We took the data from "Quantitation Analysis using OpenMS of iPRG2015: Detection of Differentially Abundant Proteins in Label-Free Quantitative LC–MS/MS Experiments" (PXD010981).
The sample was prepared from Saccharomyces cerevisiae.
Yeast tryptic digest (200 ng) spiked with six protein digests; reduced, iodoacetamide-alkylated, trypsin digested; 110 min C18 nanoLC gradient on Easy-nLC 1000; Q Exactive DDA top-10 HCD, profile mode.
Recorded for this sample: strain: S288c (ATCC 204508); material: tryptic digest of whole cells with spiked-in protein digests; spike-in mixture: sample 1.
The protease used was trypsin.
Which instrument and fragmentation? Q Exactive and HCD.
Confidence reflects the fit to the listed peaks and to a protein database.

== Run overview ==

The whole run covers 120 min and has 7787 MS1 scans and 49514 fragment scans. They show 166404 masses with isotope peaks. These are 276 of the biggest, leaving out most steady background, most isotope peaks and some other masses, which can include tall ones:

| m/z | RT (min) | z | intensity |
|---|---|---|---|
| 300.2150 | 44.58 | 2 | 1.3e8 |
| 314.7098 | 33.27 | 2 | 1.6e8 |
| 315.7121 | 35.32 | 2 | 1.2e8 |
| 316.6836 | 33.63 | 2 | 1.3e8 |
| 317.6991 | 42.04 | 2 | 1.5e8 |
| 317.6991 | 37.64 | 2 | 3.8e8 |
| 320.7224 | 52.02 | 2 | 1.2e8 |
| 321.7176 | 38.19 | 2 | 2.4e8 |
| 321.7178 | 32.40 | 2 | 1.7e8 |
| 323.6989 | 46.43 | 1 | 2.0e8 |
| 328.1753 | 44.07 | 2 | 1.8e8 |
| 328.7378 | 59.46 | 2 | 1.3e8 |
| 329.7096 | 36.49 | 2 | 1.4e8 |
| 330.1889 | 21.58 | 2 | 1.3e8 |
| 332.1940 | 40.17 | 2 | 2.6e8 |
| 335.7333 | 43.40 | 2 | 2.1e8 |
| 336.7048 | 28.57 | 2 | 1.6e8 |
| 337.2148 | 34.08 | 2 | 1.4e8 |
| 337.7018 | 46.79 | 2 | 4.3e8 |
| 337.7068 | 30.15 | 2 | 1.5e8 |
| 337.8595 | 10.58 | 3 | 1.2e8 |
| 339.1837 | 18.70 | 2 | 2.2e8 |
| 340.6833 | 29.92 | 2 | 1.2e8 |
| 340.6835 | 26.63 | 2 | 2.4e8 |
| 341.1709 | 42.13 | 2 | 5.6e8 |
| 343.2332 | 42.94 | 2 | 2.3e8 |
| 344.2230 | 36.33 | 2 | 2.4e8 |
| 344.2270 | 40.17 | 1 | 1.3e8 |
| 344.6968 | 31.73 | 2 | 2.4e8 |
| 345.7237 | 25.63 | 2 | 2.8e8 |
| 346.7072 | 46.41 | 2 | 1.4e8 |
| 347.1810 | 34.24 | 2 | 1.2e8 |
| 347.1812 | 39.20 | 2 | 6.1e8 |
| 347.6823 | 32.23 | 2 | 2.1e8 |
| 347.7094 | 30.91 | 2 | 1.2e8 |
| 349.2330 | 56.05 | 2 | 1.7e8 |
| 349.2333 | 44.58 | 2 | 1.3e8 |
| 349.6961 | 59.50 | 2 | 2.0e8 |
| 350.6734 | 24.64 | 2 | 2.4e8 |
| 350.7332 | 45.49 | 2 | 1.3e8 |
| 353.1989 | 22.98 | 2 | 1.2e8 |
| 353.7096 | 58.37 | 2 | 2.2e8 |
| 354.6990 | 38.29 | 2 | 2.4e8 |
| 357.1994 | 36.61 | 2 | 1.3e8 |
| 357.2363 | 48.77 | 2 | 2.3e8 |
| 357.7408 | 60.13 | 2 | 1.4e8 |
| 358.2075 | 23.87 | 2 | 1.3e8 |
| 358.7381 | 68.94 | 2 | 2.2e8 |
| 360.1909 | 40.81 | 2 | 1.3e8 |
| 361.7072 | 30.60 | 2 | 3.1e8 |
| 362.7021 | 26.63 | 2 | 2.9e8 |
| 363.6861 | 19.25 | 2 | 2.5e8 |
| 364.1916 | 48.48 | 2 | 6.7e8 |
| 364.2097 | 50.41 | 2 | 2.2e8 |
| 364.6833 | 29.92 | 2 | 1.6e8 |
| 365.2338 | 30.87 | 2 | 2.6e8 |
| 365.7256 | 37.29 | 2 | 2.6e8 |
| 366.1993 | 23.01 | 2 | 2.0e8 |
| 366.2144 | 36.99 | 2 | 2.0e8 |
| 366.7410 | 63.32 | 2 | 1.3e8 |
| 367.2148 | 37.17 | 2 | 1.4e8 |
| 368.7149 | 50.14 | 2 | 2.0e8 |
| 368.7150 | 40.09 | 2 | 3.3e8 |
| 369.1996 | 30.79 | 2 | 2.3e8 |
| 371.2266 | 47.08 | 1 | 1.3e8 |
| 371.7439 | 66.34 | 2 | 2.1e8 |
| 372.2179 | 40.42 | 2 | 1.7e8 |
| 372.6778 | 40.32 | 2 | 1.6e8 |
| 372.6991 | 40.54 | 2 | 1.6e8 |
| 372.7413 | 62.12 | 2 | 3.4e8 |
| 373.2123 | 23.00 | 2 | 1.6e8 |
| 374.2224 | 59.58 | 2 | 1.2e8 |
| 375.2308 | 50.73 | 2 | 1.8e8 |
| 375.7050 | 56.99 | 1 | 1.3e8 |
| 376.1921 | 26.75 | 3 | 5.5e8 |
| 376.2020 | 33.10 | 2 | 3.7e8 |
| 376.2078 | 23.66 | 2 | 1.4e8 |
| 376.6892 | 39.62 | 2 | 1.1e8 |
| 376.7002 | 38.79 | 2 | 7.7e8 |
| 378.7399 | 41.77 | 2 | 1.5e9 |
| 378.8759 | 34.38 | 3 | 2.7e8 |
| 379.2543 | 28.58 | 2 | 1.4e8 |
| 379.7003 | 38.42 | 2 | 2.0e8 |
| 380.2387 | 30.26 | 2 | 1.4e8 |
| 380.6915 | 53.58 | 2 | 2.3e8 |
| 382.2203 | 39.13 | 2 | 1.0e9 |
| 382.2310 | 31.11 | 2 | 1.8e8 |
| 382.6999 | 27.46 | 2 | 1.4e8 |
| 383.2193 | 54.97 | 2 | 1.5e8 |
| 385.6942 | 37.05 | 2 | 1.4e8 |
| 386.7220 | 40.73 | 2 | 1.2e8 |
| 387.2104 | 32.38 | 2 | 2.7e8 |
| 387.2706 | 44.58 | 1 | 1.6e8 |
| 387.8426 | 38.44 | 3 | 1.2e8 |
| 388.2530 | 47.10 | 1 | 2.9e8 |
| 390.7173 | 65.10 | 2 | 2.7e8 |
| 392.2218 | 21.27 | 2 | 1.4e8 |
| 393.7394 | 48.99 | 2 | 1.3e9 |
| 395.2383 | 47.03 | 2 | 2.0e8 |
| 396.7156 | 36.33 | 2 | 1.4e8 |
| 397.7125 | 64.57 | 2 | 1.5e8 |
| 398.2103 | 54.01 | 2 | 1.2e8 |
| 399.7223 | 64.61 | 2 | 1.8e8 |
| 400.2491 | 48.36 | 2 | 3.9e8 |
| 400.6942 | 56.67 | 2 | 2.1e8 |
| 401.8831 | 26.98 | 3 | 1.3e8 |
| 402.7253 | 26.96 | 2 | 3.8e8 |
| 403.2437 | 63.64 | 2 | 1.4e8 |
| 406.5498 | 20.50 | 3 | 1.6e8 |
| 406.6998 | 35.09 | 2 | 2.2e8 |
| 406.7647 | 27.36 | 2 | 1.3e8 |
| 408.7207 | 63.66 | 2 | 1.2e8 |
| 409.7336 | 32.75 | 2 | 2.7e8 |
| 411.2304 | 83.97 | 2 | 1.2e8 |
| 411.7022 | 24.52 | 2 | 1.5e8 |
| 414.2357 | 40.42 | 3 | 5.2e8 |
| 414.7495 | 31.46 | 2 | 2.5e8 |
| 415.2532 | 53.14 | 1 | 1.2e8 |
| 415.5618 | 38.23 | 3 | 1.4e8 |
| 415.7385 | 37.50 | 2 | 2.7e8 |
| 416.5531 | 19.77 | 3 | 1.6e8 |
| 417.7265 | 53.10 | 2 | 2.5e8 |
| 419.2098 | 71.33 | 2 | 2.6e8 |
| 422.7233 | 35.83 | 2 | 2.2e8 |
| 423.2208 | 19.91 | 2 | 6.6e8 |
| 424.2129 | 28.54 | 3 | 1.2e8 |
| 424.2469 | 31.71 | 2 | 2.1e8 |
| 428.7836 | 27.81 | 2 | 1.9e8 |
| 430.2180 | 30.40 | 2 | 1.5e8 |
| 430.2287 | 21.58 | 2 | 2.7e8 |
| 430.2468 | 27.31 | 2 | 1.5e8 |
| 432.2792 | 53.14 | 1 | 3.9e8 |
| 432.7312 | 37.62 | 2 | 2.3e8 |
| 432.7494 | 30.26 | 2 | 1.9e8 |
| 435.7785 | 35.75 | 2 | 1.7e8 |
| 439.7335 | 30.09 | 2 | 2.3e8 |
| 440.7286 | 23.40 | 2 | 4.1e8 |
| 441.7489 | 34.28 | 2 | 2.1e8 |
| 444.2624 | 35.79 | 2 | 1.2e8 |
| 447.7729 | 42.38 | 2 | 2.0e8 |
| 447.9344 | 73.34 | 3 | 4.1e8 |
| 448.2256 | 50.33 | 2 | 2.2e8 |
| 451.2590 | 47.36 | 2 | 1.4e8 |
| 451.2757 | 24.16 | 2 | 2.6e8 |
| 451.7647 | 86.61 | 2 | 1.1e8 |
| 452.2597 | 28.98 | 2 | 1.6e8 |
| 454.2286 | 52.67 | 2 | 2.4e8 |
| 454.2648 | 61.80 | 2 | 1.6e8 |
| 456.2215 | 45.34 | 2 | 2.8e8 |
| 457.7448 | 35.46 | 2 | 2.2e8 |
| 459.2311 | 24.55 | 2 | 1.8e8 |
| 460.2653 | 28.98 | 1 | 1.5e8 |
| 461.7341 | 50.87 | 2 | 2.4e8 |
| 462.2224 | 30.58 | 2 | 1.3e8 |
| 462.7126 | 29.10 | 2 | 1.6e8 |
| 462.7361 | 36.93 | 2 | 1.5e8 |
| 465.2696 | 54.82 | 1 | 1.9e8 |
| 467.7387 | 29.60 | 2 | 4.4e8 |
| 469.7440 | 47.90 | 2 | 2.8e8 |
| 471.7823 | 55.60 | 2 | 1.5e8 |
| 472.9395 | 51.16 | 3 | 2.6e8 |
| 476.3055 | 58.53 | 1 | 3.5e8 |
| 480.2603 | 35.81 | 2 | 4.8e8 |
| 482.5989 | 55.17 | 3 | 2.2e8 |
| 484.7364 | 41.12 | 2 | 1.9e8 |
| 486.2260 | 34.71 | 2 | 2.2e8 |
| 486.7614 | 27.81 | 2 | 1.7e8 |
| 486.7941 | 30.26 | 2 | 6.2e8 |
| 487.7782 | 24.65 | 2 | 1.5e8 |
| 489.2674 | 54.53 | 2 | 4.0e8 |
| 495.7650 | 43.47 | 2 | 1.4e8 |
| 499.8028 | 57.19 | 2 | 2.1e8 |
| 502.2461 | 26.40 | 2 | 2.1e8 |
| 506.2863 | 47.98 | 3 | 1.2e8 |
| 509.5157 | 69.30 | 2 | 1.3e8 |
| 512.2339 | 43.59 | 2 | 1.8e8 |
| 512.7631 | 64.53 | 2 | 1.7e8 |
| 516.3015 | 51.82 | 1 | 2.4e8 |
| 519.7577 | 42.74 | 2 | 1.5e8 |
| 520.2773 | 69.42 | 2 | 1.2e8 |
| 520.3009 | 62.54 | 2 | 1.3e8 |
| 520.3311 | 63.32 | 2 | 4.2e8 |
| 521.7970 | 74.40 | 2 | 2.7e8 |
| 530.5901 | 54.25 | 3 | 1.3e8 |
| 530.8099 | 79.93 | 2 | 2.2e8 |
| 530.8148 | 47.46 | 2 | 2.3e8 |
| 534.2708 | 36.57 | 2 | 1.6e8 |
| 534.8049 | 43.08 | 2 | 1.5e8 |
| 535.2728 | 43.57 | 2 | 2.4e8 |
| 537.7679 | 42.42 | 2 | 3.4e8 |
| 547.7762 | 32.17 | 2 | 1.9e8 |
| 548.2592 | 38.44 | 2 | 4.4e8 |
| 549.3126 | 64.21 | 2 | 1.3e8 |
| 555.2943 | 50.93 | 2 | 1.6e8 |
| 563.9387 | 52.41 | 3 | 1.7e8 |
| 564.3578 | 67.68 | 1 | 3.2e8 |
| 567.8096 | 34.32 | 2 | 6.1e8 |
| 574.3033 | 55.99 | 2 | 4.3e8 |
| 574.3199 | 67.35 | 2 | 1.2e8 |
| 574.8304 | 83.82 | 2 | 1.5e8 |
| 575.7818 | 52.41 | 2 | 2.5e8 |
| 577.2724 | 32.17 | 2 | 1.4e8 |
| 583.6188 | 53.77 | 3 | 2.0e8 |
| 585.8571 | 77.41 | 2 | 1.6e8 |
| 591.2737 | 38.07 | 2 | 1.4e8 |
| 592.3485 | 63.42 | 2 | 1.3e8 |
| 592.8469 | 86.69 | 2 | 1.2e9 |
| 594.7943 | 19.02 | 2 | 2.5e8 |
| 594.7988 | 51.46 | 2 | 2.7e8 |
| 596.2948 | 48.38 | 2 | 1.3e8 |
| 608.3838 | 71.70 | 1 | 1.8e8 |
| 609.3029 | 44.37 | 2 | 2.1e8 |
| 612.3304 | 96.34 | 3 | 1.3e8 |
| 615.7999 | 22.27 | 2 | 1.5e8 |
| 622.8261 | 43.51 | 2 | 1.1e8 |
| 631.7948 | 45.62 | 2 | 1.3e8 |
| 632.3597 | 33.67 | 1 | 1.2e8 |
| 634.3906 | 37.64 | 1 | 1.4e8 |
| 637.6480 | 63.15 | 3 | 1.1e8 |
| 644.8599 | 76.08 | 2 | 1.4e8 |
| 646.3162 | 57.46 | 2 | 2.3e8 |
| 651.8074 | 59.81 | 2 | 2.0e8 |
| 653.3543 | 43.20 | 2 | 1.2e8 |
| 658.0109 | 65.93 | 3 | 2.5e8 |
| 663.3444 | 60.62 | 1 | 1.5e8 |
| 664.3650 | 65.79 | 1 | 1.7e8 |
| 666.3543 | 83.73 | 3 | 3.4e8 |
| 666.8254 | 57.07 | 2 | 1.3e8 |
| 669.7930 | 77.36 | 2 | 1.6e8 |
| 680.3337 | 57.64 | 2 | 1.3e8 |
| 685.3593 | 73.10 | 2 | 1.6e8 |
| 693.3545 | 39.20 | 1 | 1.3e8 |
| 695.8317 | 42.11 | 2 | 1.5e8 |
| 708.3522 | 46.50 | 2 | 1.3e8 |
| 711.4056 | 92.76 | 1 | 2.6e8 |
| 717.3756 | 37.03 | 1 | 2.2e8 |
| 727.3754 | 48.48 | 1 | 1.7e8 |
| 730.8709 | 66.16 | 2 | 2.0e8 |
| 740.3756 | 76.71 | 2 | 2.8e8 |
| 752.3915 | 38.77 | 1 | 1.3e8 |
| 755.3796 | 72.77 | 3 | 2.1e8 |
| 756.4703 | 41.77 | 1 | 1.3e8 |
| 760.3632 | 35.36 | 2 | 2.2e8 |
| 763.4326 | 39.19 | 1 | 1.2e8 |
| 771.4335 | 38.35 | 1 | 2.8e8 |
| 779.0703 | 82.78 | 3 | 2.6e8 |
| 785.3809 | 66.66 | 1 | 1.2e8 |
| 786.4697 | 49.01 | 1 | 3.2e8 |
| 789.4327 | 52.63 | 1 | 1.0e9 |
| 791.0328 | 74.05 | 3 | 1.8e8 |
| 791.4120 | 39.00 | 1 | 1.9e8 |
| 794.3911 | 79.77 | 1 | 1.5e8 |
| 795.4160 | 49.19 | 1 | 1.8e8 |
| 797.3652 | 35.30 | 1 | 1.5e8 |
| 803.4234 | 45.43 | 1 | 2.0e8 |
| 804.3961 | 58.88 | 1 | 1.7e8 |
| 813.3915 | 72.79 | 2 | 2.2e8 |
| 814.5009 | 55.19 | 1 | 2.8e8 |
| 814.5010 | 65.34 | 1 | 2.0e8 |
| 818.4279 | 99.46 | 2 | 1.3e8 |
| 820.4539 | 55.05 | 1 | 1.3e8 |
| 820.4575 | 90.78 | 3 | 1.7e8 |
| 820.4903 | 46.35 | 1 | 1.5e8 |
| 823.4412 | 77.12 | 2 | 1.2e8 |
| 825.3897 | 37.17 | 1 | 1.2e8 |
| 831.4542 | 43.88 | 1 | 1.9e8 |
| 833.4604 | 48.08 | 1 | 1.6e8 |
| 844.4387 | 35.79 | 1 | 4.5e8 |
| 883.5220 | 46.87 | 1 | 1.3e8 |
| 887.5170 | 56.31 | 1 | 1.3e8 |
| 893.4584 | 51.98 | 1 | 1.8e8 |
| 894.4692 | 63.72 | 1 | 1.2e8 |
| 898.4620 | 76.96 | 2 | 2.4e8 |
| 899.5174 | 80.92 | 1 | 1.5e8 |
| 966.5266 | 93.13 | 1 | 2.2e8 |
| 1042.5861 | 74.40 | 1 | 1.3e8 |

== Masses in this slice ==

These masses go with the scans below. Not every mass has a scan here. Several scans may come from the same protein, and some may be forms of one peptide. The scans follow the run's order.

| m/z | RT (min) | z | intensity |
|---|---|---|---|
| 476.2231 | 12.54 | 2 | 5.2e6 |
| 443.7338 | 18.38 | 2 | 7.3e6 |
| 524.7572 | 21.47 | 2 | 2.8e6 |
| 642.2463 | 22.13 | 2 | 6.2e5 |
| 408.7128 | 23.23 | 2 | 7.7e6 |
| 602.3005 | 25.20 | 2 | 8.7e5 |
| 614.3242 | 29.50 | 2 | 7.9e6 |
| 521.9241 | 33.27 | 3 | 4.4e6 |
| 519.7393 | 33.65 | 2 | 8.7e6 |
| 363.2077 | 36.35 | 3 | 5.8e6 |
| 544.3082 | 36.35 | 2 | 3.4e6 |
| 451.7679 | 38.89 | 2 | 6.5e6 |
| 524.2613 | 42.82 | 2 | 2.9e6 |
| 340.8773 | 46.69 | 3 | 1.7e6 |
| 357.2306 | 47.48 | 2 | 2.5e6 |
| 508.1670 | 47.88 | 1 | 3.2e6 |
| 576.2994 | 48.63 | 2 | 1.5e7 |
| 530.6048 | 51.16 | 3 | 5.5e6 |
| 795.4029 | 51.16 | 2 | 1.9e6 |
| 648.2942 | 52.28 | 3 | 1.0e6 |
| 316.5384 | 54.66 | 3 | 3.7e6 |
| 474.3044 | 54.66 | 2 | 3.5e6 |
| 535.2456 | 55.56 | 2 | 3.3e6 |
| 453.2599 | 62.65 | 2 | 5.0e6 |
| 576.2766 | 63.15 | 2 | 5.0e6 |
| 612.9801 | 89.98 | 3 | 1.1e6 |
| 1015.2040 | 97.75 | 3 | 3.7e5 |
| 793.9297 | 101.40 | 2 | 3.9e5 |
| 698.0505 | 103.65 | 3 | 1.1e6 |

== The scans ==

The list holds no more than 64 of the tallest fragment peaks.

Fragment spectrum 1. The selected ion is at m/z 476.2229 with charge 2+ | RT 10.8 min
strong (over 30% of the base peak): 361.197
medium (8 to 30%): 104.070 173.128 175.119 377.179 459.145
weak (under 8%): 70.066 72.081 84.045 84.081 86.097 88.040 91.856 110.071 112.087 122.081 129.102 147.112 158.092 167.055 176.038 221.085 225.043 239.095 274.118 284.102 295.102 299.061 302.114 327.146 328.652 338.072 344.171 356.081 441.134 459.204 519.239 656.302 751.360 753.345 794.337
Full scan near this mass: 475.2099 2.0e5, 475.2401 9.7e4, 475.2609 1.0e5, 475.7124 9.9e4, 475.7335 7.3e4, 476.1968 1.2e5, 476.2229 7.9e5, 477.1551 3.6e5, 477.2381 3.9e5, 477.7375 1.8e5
Proposed sequence: no peptide assigned

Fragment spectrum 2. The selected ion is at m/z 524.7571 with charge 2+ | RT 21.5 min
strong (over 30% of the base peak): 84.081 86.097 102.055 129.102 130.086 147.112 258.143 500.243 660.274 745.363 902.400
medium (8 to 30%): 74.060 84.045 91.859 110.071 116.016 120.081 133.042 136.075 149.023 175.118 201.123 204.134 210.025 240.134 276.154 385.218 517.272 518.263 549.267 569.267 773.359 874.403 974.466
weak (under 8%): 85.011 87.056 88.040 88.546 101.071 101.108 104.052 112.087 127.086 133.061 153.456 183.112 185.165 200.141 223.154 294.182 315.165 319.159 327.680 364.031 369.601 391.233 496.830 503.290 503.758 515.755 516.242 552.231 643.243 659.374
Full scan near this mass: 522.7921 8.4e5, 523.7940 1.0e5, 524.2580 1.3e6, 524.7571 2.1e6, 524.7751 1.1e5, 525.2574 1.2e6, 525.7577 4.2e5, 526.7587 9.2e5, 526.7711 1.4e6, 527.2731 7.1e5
Proposed sequence: RVEDC[Carbamidomethyl]IEK
P(correct): 0.99
Lower-ranked matches: none in contention
Peaks accounted for: 147.11 = y1 +K, 276.15 = y2 +E, 549.27 = y4 +C[Carbamidomethyl]I, 385.22 = b3 +RVE, 500.24 = b4 +D, 660.27 = b5 +C[Carbamidomethyl], 773.36 = b6 +I, 902.40 = b7 +E, 129.10 = y1-H2O, 130.09 = y1-NH3, 258.14 = y2-H2O, 643.24 = b5-NH3, 745.36 = a6, 874.40 = a7, 515.76 = p-H2O++, 516.24 = p-NH3++, 84.05 = imm E-H2O, 84.08 = imm K-NH3, 86.10 = imm L/I, 88.04 = imm D, 101.11 = imm K, 102.06 = imm E, 112.09 = imm R-NH3, 133.04 = imm C(cam)

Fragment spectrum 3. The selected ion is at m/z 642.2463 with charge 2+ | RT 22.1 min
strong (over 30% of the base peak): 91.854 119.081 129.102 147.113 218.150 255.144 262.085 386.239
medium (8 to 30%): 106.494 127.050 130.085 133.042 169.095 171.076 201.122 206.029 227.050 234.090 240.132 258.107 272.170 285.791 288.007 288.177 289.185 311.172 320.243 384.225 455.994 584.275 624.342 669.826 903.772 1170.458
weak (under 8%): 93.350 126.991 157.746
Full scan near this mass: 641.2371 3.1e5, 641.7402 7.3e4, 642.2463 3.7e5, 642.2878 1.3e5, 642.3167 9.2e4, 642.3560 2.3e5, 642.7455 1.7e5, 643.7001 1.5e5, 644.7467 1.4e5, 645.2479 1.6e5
Proposed sequence: unknown

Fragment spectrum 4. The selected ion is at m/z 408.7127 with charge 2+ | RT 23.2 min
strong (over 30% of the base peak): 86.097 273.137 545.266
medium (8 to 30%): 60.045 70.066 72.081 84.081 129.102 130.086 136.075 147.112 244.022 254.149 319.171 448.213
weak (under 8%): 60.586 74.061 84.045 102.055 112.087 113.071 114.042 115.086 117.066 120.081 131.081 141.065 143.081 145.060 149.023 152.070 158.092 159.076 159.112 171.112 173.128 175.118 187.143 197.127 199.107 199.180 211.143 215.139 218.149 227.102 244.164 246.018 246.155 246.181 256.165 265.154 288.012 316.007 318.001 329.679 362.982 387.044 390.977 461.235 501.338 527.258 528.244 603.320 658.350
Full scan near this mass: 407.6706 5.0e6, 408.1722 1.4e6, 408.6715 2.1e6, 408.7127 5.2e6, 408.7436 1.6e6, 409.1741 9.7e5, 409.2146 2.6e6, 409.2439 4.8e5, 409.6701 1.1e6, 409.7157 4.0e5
Proposed sequence: ASLPEGSR
P(correct): 0.99
Lower-ranked matches: none in contention
Peaks accounted for: 175.12 = y1 +R, 319.17 = y3 +GS, 448.21 = y4 +E, 545.27 = y5 +P, 273.14 = y5++, 658.35 = y6 +L, 329.68 = y6++, 159.08 = b2 +AS, 158.09 = y1-NH3, 527.26 = y5-H2O, 528.24 = y5-NH3, 141.07 = b2-H2O, 254.15 = b3-H2O, 131.08 = a2, 244.16 = a3, 117.07 = internal GS-CO, 145.06 = internal GS, 199.11 = internal PE-CO, 211.14 = internal LP, 227.10 = internal PE, 60.05 = imm S, 70.07 = imm P, 84.05 = imm E-H2O, 86.10 = imm L/I, 102.06 = imm E, 112.09 = imm R-NH3

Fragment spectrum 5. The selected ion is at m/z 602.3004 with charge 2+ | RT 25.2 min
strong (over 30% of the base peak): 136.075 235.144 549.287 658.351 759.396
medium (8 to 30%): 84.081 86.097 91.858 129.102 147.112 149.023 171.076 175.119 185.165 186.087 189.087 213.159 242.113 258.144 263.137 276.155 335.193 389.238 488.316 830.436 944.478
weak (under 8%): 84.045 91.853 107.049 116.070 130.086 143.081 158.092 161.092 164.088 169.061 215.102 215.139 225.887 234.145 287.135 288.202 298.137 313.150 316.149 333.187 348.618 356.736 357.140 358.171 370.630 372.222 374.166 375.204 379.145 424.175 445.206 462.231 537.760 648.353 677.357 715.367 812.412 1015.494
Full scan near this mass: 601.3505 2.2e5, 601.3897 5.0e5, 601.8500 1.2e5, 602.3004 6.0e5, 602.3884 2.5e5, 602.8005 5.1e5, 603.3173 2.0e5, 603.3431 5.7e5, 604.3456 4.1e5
Proposed sequence: STANATPVETGR
P(correct): 0.99
Lower-ranked matches: none in contention
Peaks accounted for: 175.12 = y1 +R, 333.19 = y3 +TG, 462.23 = y4 +E, 658.35 = y6 +PV, 759.40 = y7 +T, 830.44 = y8 +A, 944.48 = y9 +N, 189.09 = b2 +ST, 374.17 = b4 +AN, 445.21 = b5 +A, 158.09 = y1-NH3, 171.08 = b2-H2O, 242.11 = b3-H2O, 357.14 = b4-NH3, 161.09 = a2, 287.14 = internal TAN, 358.17 = internal TANA, 84.05 = imm E-H2O

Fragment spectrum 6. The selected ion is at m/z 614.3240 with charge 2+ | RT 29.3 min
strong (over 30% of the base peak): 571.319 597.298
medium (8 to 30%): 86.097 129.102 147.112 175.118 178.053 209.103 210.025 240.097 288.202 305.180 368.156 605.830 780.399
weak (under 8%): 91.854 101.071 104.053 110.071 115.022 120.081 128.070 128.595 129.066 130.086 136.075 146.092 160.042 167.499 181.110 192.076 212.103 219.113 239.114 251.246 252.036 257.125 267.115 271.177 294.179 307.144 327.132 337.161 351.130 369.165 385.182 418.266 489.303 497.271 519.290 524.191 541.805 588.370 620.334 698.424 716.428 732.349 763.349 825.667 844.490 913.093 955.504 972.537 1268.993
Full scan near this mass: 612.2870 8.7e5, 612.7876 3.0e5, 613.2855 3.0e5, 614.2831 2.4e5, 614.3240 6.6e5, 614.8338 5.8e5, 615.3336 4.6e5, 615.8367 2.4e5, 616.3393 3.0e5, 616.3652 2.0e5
Proposed sequence: no confident match

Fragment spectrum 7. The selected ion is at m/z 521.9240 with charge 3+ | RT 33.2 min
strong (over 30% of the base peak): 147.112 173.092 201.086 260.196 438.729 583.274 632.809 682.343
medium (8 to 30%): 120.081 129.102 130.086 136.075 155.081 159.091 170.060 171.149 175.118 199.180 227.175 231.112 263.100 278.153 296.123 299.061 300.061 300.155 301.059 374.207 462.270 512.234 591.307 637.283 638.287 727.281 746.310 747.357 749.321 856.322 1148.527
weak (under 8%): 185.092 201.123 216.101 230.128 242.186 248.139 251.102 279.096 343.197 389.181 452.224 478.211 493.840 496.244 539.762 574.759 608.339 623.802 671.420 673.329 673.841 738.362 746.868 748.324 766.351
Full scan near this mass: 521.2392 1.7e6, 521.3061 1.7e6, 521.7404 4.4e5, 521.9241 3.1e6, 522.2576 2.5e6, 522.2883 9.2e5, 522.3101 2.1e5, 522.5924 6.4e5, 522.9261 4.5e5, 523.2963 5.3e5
Proposed sequence: AEVVSSDERESSLR
P(correct): 0.99
Lower-ranked matches: none in contention
Peaks accounted for: 175.12 = y1 +R, 462.27 = y4 +SSL, 591.31 = y5 +E, 374.21 = y6++ +R, 438.73 = y7++ +E, 496.24 = y8++ +D, 539.76 = y9++ +S, 583.27 = y10++ +S, 632.81 = y11++ +V, 682.34 = y12++ +V, 746.87 = y13++ +E, 201.09 = b2 +AE, 300.16 = b3 +V, 574.76 = y10-NH3++, 623.80 = y11-H2O++, 173.09 = a2, 201.12 = internal SL

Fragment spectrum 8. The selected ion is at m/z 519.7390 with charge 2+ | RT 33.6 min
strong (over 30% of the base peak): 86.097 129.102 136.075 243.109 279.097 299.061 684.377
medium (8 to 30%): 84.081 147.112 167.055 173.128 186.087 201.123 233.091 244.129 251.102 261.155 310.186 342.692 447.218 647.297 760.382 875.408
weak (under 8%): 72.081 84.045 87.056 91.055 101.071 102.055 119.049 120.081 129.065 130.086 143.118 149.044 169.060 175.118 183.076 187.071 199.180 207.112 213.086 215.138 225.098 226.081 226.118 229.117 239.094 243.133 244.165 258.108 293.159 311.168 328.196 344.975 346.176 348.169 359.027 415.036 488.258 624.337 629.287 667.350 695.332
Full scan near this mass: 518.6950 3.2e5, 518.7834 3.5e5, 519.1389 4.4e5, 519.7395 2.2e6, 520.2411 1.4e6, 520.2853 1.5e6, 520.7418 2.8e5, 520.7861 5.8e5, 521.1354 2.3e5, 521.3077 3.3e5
Proposed sequence: YDLEAGENK
P(correct): 0.99
Lower-ranked matches: none in contention
Peaks accounted for: 147.11 = y1 +K, 261.16 = y2 +N, 447.22 = y4 +GE, 647.30 = y6 +EA, 760.38 = y7 +L, 875.41 = y8 +D, 279.10 = b2 +YD, 129.10 = y1-H2O, 130.09 = y1-NH3, 244.13 = y2-NH3, 629.29 = y6-H2O, 251.10 = a2, 101.07 = internal AG-CO, 129.07 = internal AG, 169.06 = internal GE-H2O, 187.07 = internal GE, 201.12 = internal DL-CO, 215.14 = internal LE-CO, 229.12 = internal DL, 243.13 = internal LE, 258.11 = internal EAG, 84.05 = imm E-H2O, 84.08 = imm K-NH3, 86.10 = imm L/I, 87.06 = imm N, 102.06 = imm E, 136.08 = imm Y

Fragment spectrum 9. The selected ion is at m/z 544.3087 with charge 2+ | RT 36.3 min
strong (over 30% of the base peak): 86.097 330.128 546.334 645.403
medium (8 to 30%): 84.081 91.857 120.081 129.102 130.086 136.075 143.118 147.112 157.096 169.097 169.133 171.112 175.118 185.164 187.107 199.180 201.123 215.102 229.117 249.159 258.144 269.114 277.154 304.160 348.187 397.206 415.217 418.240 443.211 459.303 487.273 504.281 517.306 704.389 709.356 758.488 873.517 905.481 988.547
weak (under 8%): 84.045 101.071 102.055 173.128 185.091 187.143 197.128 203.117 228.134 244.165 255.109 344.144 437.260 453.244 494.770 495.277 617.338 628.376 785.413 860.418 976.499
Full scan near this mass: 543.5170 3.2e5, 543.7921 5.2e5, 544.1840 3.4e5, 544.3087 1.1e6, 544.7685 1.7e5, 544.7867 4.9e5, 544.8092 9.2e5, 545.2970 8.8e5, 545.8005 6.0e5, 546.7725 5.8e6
Proposed sequence: VDDIVSGVRK
P(correct): 0.99
Lower-ranked matches: none in contention
Peaks accounted for: 147.11 = y1 +K, 459.30 = y4 +GVR, 546.33 = y5 +S, 645.40 = y6 +V, 758.49 = y7 +I, 873.52 = y8 +D, 437.26 = y8++, 988.55 = y9 +D, 494.77 = y9++, 215.10 = b2 +VD, 330.13 = b3 +D, 443.21 = b4 +I, 129.10 = y1-H2O, 130.09 = y1-NH3, 628.38 = y6-NH3, 187.11 = a2, 415.22 = a4, 157.10 = internal GV, 201.12 = internal DI-CO, 229.12 = internal DI, 344.14 = internal DDI, 84.08 = imm K-NH3, 86.10 = imm L/I

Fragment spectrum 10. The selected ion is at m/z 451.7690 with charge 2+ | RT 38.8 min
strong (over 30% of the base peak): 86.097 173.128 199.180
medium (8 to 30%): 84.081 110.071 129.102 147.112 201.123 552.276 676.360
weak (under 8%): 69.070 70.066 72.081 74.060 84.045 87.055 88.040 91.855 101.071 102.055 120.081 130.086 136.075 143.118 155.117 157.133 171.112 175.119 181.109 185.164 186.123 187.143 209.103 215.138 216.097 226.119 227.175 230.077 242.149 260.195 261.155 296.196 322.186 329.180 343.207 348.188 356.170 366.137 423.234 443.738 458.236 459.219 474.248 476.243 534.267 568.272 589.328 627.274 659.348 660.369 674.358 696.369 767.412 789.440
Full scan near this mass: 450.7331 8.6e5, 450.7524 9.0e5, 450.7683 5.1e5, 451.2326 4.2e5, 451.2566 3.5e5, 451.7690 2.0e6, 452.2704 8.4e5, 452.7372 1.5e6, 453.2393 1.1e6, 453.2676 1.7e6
Proposed sequence: ILSIQSNK
P(correct): 0.99
Lower-ranked matches: none in contention
Peaks accounted for: 147.11 = y1 +K, 261.16 = y2 +N, 348.19 = y3 +S, 476.24 = y4 +Q, 589.33 = y5 +I, 676.36 = y6 +S, 789.44 = y7 +L, 227.18 = b2 +IL, 129.10 = y1-H2O, 130.09 = y1-NH3, 458.24 = y4-H2O, 459.22 = y4-NH3, 296.20 = b3-H2O, 199.18 = a2, 173.13 = internal LS-CO, 201.12 = internal LS, 216.10 = internal QS, 242.15 = internal IQ, 329.18 = internal SIQ, 84.05 = imm Q-NH3, 84.08 = imm K-NH3, 86.10 = imm L/I, 87.06 = imm N, 101.07 = imm Q

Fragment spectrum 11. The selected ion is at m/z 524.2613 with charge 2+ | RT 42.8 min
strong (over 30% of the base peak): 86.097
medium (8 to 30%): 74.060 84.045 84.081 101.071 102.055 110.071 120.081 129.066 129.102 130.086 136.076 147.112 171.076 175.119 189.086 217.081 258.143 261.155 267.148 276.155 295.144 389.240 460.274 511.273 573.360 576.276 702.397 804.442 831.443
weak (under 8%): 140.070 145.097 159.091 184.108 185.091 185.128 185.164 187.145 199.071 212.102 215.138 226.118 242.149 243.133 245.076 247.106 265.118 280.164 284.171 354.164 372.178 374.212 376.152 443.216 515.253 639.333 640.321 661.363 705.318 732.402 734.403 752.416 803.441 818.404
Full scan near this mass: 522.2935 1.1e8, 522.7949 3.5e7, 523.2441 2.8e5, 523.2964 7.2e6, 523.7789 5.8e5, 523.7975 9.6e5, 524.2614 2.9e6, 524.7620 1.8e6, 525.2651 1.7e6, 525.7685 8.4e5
Proposed sequence: TDEELAIEK
P(correct): 0.99
Lower-ranked matches: none in contention
Peaks accounted for: 147.11 = y1 +K, 276.16 = y2 +E, 389.24 = y3 +I, 460.27 = y4 +A, 573.36 = y5 +L, 702.40 = y6 +E, 831.44 = y7 +E, 217.08 = b2 +TD, 129.10 = y1-H2O, 130.09 = y1-NH3, 258.14 = y2-H2O, 199.07 = b2-H2O, 74.06 = a1, 189.09 = a2, 515.25 = p-H2O++, 354.16 = internal EEL-H2O, 372.18 = internal EEL, 443.22 = internal EELA, 84.05 = imm E-H2O, 84.08 = imm K-NH3, 86.10 = imm L/I, 102.06 = imm E

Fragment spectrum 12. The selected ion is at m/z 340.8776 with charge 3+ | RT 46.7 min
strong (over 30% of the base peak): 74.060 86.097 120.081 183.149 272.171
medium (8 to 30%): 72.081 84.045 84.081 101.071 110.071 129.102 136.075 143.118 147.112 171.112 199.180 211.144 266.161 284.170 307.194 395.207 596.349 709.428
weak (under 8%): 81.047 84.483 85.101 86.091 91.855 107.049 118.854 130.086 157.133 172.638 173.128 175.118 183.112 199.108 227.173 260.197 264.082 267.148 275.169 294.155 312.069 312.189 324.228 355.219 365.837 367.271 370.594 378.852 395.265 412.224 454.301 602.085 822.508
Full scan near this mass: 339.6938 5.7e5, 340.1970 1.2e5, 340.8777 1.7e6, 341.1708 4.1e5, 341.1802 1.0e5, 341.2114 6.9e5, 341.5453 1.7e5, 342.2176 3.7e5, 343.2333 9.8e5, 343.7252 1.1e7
Proposed sequence: TPLLAIQHK
P(correct): 0.99
Lower-ranked matches: none in contention
Peaks accounted for: 147.11 = y1 +K, 74.06 = y1++, 284.17 = y2 +H, 412.22 = y3 +Q, 596.35 = y5 +AI, 709.43 = y6 +L, 355.22 = y6++, 822.51 = y7 +L, 307.19 = y8+++ +P, 199.11 = b2 +TP, 312.19 = b3 +L, 129.10 = y1-H2O, 130.09 = y1-NH3, 266.16 = y2-H2O, 267.15 = y2-NH3, 395.21 = y3-NH3, 171.11 = a2, 324.23 = internal PLL, 395.27 = internal PLLA, 84.05 = imm Q-NH3, 84.08 = imm K-NH3, 86.10 = imm L/I, 101.07 = imm Q, 110.07 = imm H

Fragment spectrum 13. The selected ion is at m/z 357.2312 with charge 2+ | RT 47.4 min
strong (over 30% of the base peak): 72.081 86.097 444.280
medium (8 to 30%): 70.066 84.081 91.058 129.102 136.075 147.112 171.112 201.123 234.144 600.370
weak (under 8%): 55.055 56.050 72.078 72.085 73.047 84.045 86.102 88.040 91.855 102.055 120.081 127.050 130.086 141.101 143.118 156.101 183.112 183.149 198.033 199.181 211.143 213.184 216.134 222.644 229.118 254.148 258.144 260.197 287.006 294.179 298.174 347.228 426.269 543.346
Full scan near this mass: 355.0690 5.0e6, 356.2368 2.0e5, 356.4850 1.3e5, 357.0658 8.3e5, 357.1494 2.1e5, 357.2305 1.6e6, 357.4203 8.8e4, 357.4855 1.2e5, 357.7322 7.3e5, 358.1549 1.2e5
Proposed sequence: LGVPLSK
P(correct): 0.99
Lower-ranked matches: none in contention
Peaks accounted for: 147.11 = y1 +K, 234.14 = y2 +S, 347.23 = y3 +L, 444.28 = y4 +P, 222.64 = y4++, 543.35 = y5 +V, 600.37 = y6 +G, 171.11 = b2 +LG, 129.10 = y1-H2O, 130.09 = y1-NH3, 216.13 = y2-H2O, 426.27 = y4-H2O, 143.12 = a2, 183.11 = internal LS-H2O, 183.15 = internal PL-CO, 201.12 = internal LS, 211.14 = internal PL, 254.15 = internal GVP, 298.17 = internal PLS, 70.07 = imm P, 72.08 = imm V, 84.08 = imm K-NH3, 86.10 = imm L/I

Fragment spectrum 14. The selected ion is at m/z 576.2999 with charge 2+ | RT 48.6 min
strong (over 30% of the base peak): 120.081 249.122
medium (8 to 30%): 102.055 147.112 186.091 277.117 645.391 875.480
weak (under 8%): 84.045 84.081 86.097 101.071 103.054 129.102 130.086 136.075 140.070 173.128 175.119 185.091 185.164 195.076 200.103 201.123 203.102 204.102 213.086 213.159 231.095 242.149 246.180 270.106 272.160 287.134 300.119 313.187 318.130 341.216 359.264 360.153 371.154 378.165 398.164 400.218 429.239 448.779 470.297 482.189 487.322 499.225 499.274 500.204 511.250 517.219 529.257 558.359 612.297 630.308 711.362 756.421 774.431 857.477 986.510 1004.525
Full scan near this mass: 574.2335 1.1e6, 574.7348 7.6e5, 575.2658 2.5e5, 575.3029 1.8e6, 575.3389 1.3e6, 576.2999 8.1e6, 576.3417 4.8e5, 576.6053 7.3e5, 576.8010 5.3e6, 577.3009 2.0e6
Proposed sequence: FETESAQLVK
P(correct): 0.99
Lower-ranked matches: none in contention
Peaks accounted for: 147.11 = y1 +K, 246.18 = y2 +V, 359.26 = y3 +L, 487.32 = y4 +Q, 558.36 = y5 +A, 645.39 = y6 +S, 774.43 = y7 +E, 875.48 = y8 +T, 1004.53 = y9 +E, 277.12 = b2 +FE, 378.17 = b3 +T, 129.10 = y1-H2O, 130.09 = y1-NH3, 470.30 = y4-NH3, 756.42 = y7-H2O, 857.48 = y8-H2O, 429.24 = y8-H2O++, 986.51 = y9-H2O, 360.15 = b3-H2O, 249.12 = a2, 185.16 = internal LV-CO, 200.10 = internal AQ, 203.10 = internal ET-CO, 213.09 = internal ET-H2O, 213.16 = internal LV, 231.10 = internal ET, 242.15 = internal QL, 287.13 = internal SAQ, 300.12 = internal TES-H2O, 313.19 = internal AQL, 318.13 = internal TES, 341.22 = internal QLV, 400.22 = internal SAQL, 84.05 = imm E-H2O, 84.08 = imm K-NH3, 86.10 = imm L/I, 101.07 = imm Q, 102.06 = imm E, 120.08 = imm F

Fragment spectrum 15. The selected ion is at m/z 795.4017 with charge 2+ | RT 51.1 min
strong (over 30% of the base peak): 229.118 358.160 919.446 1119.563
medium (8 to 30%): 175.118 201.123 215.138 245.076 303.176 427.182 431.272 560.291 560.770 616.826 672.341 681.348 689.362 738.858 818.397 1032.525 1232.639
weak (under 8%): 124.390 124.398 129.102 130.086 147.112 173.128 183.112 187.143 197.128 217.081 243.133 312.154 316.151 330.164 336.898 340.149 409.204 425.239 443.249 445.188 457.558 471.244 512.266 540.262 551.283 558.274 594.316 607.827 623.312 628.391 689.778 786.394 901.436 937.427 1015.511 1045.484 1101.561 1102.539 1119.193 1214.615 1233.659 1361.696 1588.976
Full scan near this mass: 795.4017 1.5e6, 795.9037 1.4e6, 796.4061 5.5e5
Proposed sequence: LDEISLTEEEKQR
P(correct): 0.99
Lower-ranked matches: none in contention
Peaks accounted for: 175.12 = y1 +R, 303.18 = y2 +Q, 431.27 = y3 +K, 689.36 = y5 +EE, 818.40 = y6 +E, 919.45 = y7 +T, 1032.53 = y8 +L, 1119.56 = y9 +S, 560.29 = y9++, 1232.64 = y10 +I, 616.83 = y10++, 1361.70 = y11 +E, 681.35 = y11++, 738.86 = y12++ +D, 229.12 = b2 +LD, 358.16 = b3 +E, 471.24 = b4 +I, 558.27 = b5 +S, 901.44 = b8 +LTE, 1015.51 = y8-NH3, 1101.56 = y9-H2O, 1102.54 = y9-NH3, 551.28 = y9-H2O++, 607.83 = y10-H2O++, 340.15 = b3-H2O, 540.26 = b5-H2O, 201.12 = a2, 330.16 = a3, 443.25 = a4, 786.39 = p-H2O++, 187.14 = internal LT-CO, 197.13 = internal LT-H2O, 215.14 = internal LT, 217.08 = internal DE-CO, 243.13 = internal EI, 245.08 = internal DE, 445.19 = internal DEIS

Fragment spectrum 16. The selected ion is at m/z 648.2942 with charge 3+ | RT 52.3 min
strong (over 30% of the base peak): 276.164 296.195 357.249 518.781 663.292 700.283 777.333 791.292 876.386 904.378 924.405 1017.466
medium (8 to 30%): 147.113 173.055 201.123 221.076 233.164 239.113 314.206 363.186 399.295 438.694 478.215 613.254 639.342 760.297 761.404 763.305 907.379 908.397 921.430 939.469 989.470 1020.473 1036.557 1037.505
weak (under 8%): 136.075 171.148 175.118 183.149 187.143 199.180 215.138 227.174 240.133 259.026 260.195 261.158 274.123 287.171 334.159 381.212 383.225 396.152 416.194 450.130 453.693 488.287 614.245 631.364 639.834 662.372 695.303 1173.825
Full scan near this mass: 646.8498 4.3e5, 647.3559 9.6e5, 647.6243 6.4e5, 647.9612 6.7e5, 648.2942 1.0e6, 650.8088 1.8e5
Proposed sequence: EERDTC[Carbamidomethyl]ILFNGQDSEK isolated at M+2
P(correct): 0.99
Lower-ranked matches: none in contention
Peaks accounted for: 147.11 = y1 +K, 363.19 = y3 +SE, 478.22 = y4 +D, 663.29 = y6 +GQ, 777.33 = y7 +N, 924.41 = y8 +F, 791.29 = b6, 396.15 = b6++, 904.38 = b7 +I, 1017.47 = b8 +L, 907.38 = y8-NH3, 1020.47 = y9-NH3, 613.25 = b5-H2O, 614.25 = b5-NH3, 763.31 = a6, 876.39 = a7, 989.47 = a8, 199.18 = internal IL-CO, 227.17 = internal IL, 233.16 = internal LF-CO, 261.16 = internal LF, 274.12 = internal C[Carbamidomethyl]I, 488.29 = internal ILFN

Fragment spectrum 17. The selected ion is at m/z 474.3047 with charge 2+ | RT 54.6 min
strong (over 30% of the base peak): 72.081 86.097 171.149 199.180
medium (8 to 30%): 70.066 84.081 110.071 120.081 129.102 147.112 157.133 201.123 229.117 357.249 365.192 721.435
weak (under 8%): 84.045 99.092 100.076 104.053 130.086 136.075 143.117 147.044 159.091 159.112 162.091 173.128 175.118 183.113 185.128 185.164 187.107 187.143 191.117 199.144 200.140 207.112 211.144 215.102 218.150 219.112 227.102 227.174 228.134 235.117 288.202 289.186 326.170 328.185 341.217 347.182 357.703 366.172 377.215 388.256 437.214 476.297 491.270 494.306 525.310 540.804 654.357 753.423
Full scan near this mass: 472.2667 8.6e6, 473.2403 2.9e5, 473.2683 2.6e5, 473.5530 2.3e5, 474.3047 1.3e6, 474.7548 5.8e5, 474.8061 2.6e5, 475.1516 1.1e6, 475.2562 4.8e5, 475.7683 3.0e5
Proposed sequence: LINLHPLK
P(correct): 0.98
Lower-ranked matches: none in contention
Peaks accounted for: 147.11 = y1 +K, 357.25 = y3 +PL, 494.31 = y4 +H, 721.44 = y6 +NL, 227.17 = b2 +LI, 341.22 = b3 +N, 129.10 = y1-H2O, 130.09 = y1-NH3, 476.30 = y4-H2O, 199.18 = a2, 365.19 = internal NLH, 70.07 = imm P, 84.08 = imm K-NH3, 86.10 = imm L/I, 110.07 = imm H

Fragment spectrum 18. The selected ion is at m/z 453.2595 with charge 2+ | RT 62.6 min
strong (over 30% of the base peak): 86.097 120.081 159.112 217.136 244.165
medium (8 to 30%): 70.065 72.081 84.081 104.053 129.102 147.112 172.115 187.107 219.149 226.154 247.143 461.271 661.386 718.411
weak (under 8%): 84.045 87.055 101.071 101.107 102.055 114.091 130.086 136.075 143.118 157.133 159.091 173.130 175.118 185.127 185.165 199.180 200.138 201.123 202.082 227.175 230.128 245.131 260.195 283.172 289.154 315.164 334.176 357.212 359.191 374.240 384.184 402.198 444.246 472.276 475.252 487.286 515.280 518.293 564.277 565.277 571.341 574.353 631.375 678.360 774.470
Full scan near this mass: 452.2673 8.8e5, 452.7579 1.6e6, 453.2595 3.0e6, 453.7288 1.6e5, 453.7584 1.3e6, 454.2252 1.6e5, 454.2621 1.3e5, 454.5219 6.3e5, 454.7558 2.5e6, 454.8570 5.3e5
Proposed sequence: MISISNLK
P(correct): 0.99
Lower-ranked matches: none in contention
Peaks accounted for: 147.11 = y1 +K, 260.20 = y2 +L, 374.24 = y3 +N, 461.27 = y4 +S, 574.35 = y5 +I, 661.39 = y6 +S, 774.47 = y7 +I, 245.13 = b2 +MI, 129.10 = y1-H2O, 130.09 = y1-NH3, 357.21 = y3-NH3, 444.25 = y4-NH3, 217.14 = a2, 315.16 = internal ISN, 402.20 = internal SISN, 84.08 = imm K-NH3, 86.10 = imm L/I, 87.06 = imm N, 101.11 = imm K, 104.05 = imm M

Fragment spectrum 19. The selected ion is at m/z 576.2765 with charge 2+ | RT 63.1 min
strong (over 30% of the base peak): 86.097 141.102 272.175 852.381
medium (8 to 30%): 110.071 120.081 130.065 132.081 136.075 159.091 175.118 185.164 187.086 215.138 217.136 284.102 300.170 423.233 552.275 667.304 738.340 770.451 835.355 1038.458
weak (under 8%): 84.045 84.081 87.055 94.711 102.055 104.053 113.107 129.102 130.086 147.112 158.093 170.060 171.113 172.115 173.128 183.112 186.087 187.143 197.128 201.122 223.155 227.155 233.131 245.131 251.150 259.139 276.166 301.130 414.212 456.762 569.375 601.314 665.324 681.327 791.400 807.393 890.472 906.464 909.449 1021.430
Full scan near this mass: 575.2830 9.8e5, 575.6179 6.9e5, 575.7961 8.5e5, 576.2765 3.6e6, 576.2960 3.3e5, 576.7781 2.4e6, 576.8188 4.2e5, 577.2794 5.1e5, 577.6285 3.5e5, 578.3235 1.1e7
Proposed sequence: IWNADEFTR
P(correct): 0.99
Lower-ranked matches: none in contention
Peaks accounted for: 175.12 = y1 +R, 276.17 = y2 +T, 423.23 = y3 +F, 552.28 = y4 +E, 667.30 = y5 +D, 738.34 = y6 +A, 852.38 = y7 +N, 1038.46 = y8 +W, 300.17 = b2 +IW, 414.21 = b3 +N, 158.09 = y1-NH3, 259.14 = y2-NH3, 835.36 = y7-NH3, 1021.43 = y8-NH3, 272.18 = a2, 186.09 = internal NA, 301.13 = internal WN, 84.05 = imm E-H2O, 86.10 = imm L/I, 87.06 = imm N, 102.06 = imm E, 120.08 = imm F, 159.09 = imm W

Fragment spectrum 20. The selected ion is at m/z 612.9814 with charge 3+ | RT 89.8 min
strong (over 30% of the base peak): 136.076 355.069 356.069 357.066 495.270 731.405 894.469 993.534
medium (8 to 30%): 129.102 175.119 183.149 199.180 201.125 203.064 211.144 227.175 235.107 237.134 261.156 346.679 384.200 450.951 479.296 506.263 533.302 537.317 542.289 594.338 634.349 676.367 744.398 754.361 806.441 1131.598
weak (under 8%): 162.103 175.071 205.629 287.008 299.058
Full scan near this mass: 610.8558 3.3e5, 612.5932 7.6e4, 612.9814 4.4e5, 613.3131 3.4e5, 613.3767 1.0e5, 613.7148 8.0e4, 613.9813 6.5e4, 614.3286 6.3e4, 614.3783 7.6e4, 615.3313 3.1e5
Proposed sequence: DSFPIFHVYPTSSLAR
P(correct): 0.99
Lower-ranked matches: none in contention
Peaks accounted for: 175.12 = y1 +R, 533.30 = y5, 634.35 = y6 +T, 731.41 = y7 +P, 894.47 = y8 +Y, 993.53 = y9 +V, 744.40 = y13++, 203.06 = b2 +DS, 175.07 = a2, 183.15 = internal PI-CO, 201.13 = internal SL, 211.14 = internal PI, 235.11 = internal SF, 237.13 = internal HV, 384.20 = internal FHV, 495.27 = internal PIFH, 594.34 = internal PIFHV, 136.08 = imm Y

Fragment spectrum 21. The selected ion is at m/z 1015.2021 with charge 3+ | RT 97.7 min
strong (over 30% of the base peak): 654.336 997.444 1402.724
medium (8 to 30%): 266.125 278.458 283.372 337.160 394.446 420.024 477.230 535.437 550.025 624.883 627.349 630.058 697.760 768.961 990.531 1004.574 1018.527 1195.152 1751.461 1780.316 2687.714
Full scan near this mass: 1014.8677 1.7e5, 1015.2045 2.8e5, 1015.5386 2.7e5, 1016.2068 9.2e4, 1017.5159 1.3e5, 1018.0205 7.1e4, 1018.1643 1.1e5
Proposed sequence: GAHAAFVPTLLEAAYKPSVTPVMTISQDK isolated at M+1
P(correct): 0.60
Lower-ranked matches: anything else, probability 0.40
Peaks accounted for: 477.23 = y4, 1018.53 = y9, 1402.72 = y13, 266.13 = b3 +GAH, 337.16 = b4 +A, 654.34 = b7 +AFV

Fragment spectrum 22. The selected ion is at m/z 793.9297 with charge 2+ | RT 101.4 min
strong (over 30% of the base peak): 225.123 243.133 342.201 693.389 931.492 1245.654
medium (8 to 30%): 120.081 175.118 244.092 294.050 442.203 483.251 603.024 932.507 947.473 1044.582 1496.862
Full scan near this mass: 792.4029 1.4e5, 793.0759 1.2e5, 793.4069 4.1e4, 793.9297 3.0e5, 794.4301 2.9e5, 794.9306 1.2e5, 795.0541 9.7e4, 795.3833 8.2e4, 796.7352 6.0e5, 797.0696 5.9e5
Proposed sequence: [Acetyl]-SLVNSLTHYEILR
P(correct): 0.99
Lower-ranked matches: none in contention
Peaks accounted for: 175.12 = y1 +R, 693.39 = y5, 931.49 = y7 +TH, 1044.58 = y8 +L, 1245.65 = y10 +NS, 243.13 = b2 +[Acetyl]-SL, 342.20 = b3 +V, 225.12 = b2-H2O

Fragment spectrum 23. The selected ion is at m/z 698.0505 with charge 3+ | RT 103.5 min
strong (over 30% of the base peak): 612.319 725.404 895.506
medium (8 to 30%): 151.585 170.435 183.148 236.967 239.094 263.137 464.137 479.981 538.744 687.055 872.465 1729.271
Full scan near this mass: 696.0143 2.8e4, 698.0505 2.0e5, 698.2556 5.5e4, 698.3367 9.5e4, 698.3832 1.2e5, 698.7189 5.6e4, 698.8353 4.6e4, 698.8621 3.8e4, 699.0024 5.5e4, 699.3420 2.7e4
Proposed sequence: LPETENLSTVIGILGSGVHR
P(correct): 0.60
Lower-ranked matches: anything else, probability 0.40
Peaks accounted for: 612.32 = y6, 725.40 = y7 +L, 895.51 = y9 +GI, 183.15 = a2

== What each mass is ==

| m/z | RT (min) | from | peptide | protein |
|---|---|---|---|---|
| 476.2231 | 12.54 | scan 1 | unknown | - |
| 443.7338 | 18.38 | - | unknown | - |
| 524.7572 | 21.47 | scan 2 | RVEDC[Carbamidomethyl]IEK | RSC8 |
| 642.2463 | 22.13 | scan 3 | unknown | - |
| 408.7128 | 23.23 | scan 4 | ASLPEGSR | ARO1 |
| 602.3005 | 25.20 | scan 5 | STANATPVETGR | BUL1 |
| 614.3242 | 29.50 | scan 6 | unknown | - |
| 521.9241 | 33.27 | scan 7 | AEVVSSDERESSLR | ARO1 |
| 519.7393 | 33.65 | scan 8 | YDLEAGENK | URA7 |
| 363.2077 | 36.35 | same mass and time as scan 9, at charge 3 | VDDIVSGVRK | CCT3 |
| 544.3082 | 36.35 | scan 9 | VDDIVSGVRK | CCT3 |
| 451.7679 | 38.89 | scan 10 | ILSIQSNK | SDS22 |
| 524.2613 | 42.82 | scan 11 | TDEELAIEK | MRD1 |
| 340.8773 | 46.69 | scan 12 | TPLLAIQHK | REG1 |
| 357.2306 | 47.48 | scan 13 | LGVPLSK | PRS2 |
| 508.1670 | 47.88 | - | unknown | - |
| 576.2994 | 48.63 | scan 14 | FETESAQLVK | ARO1 |
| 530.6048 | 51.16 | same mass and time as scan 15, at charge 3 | LDEISLTEEEKQR | URA7 |
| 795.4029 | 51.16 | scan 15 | LDEISLTEEEKQR | URA7 |
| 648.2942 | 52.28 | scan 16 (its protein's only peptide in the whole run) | EERDTC[Carbamidomethyl]ILFNGQDSEK isolated at M+2 | COX17 (rests on one peptide) |
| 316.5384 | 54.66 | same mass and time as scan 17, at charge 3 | LINLHPLK | SDS22 |
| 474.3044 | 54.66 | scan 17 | LINLHPLK | SDS22 |
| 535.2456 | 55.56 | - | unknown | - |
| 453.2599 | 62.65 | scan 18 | MISISNLK | MRD1 |
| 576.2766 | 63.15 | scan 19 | IWNADEFTR | ARO1 |
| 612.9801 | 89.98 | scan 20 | DSFPIFHVYPTSSLAR | SDS23 |
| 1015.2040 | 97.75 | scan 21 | GAHAAFVPTLLEAAYKPSVTPVMTISQDK isolated at M+1 (uncertain) | ARO1, if the peptide is right |
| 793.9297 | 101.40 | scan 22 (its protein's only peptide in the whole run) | [Acetyl]-SLVNSLTHYEILR | JJJ3 (rests on one peptide) |
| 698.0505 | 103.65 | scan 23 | LPETENLSTVIGILGSGVHR (uncertain) | SDS23, if the peptide is right |

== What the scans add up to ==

- Scans 4, 7, 14 and 19: 4 peptides of Pentafunctional AROM polypeptide (ARO1, P08566). These scans cover residues 61-68, 196-204, 259-272 and 1341-1350 of its 1588 residues. Scan 21 may belong here too.
- Scans 8 and 15: 2 peptides of CTP synthase 1 (URA7, P28274). These scans cover residues 270-282 and 568-576 of its 579 residues.
- Scans 10 and 17: 2 peptides of Protein phosphatase 1 regulatory subunit SDS22 (SDS22, P36047). These scans cover residues 196-203 and 207-214 of its 338 residues.
- Scans 11 and 18: 2 peptides of Multiple RNA-binding domain-containing protein 1 (MRD1, Q06106). These scans cover residues 244-251 and 332-340 of its 887 residues.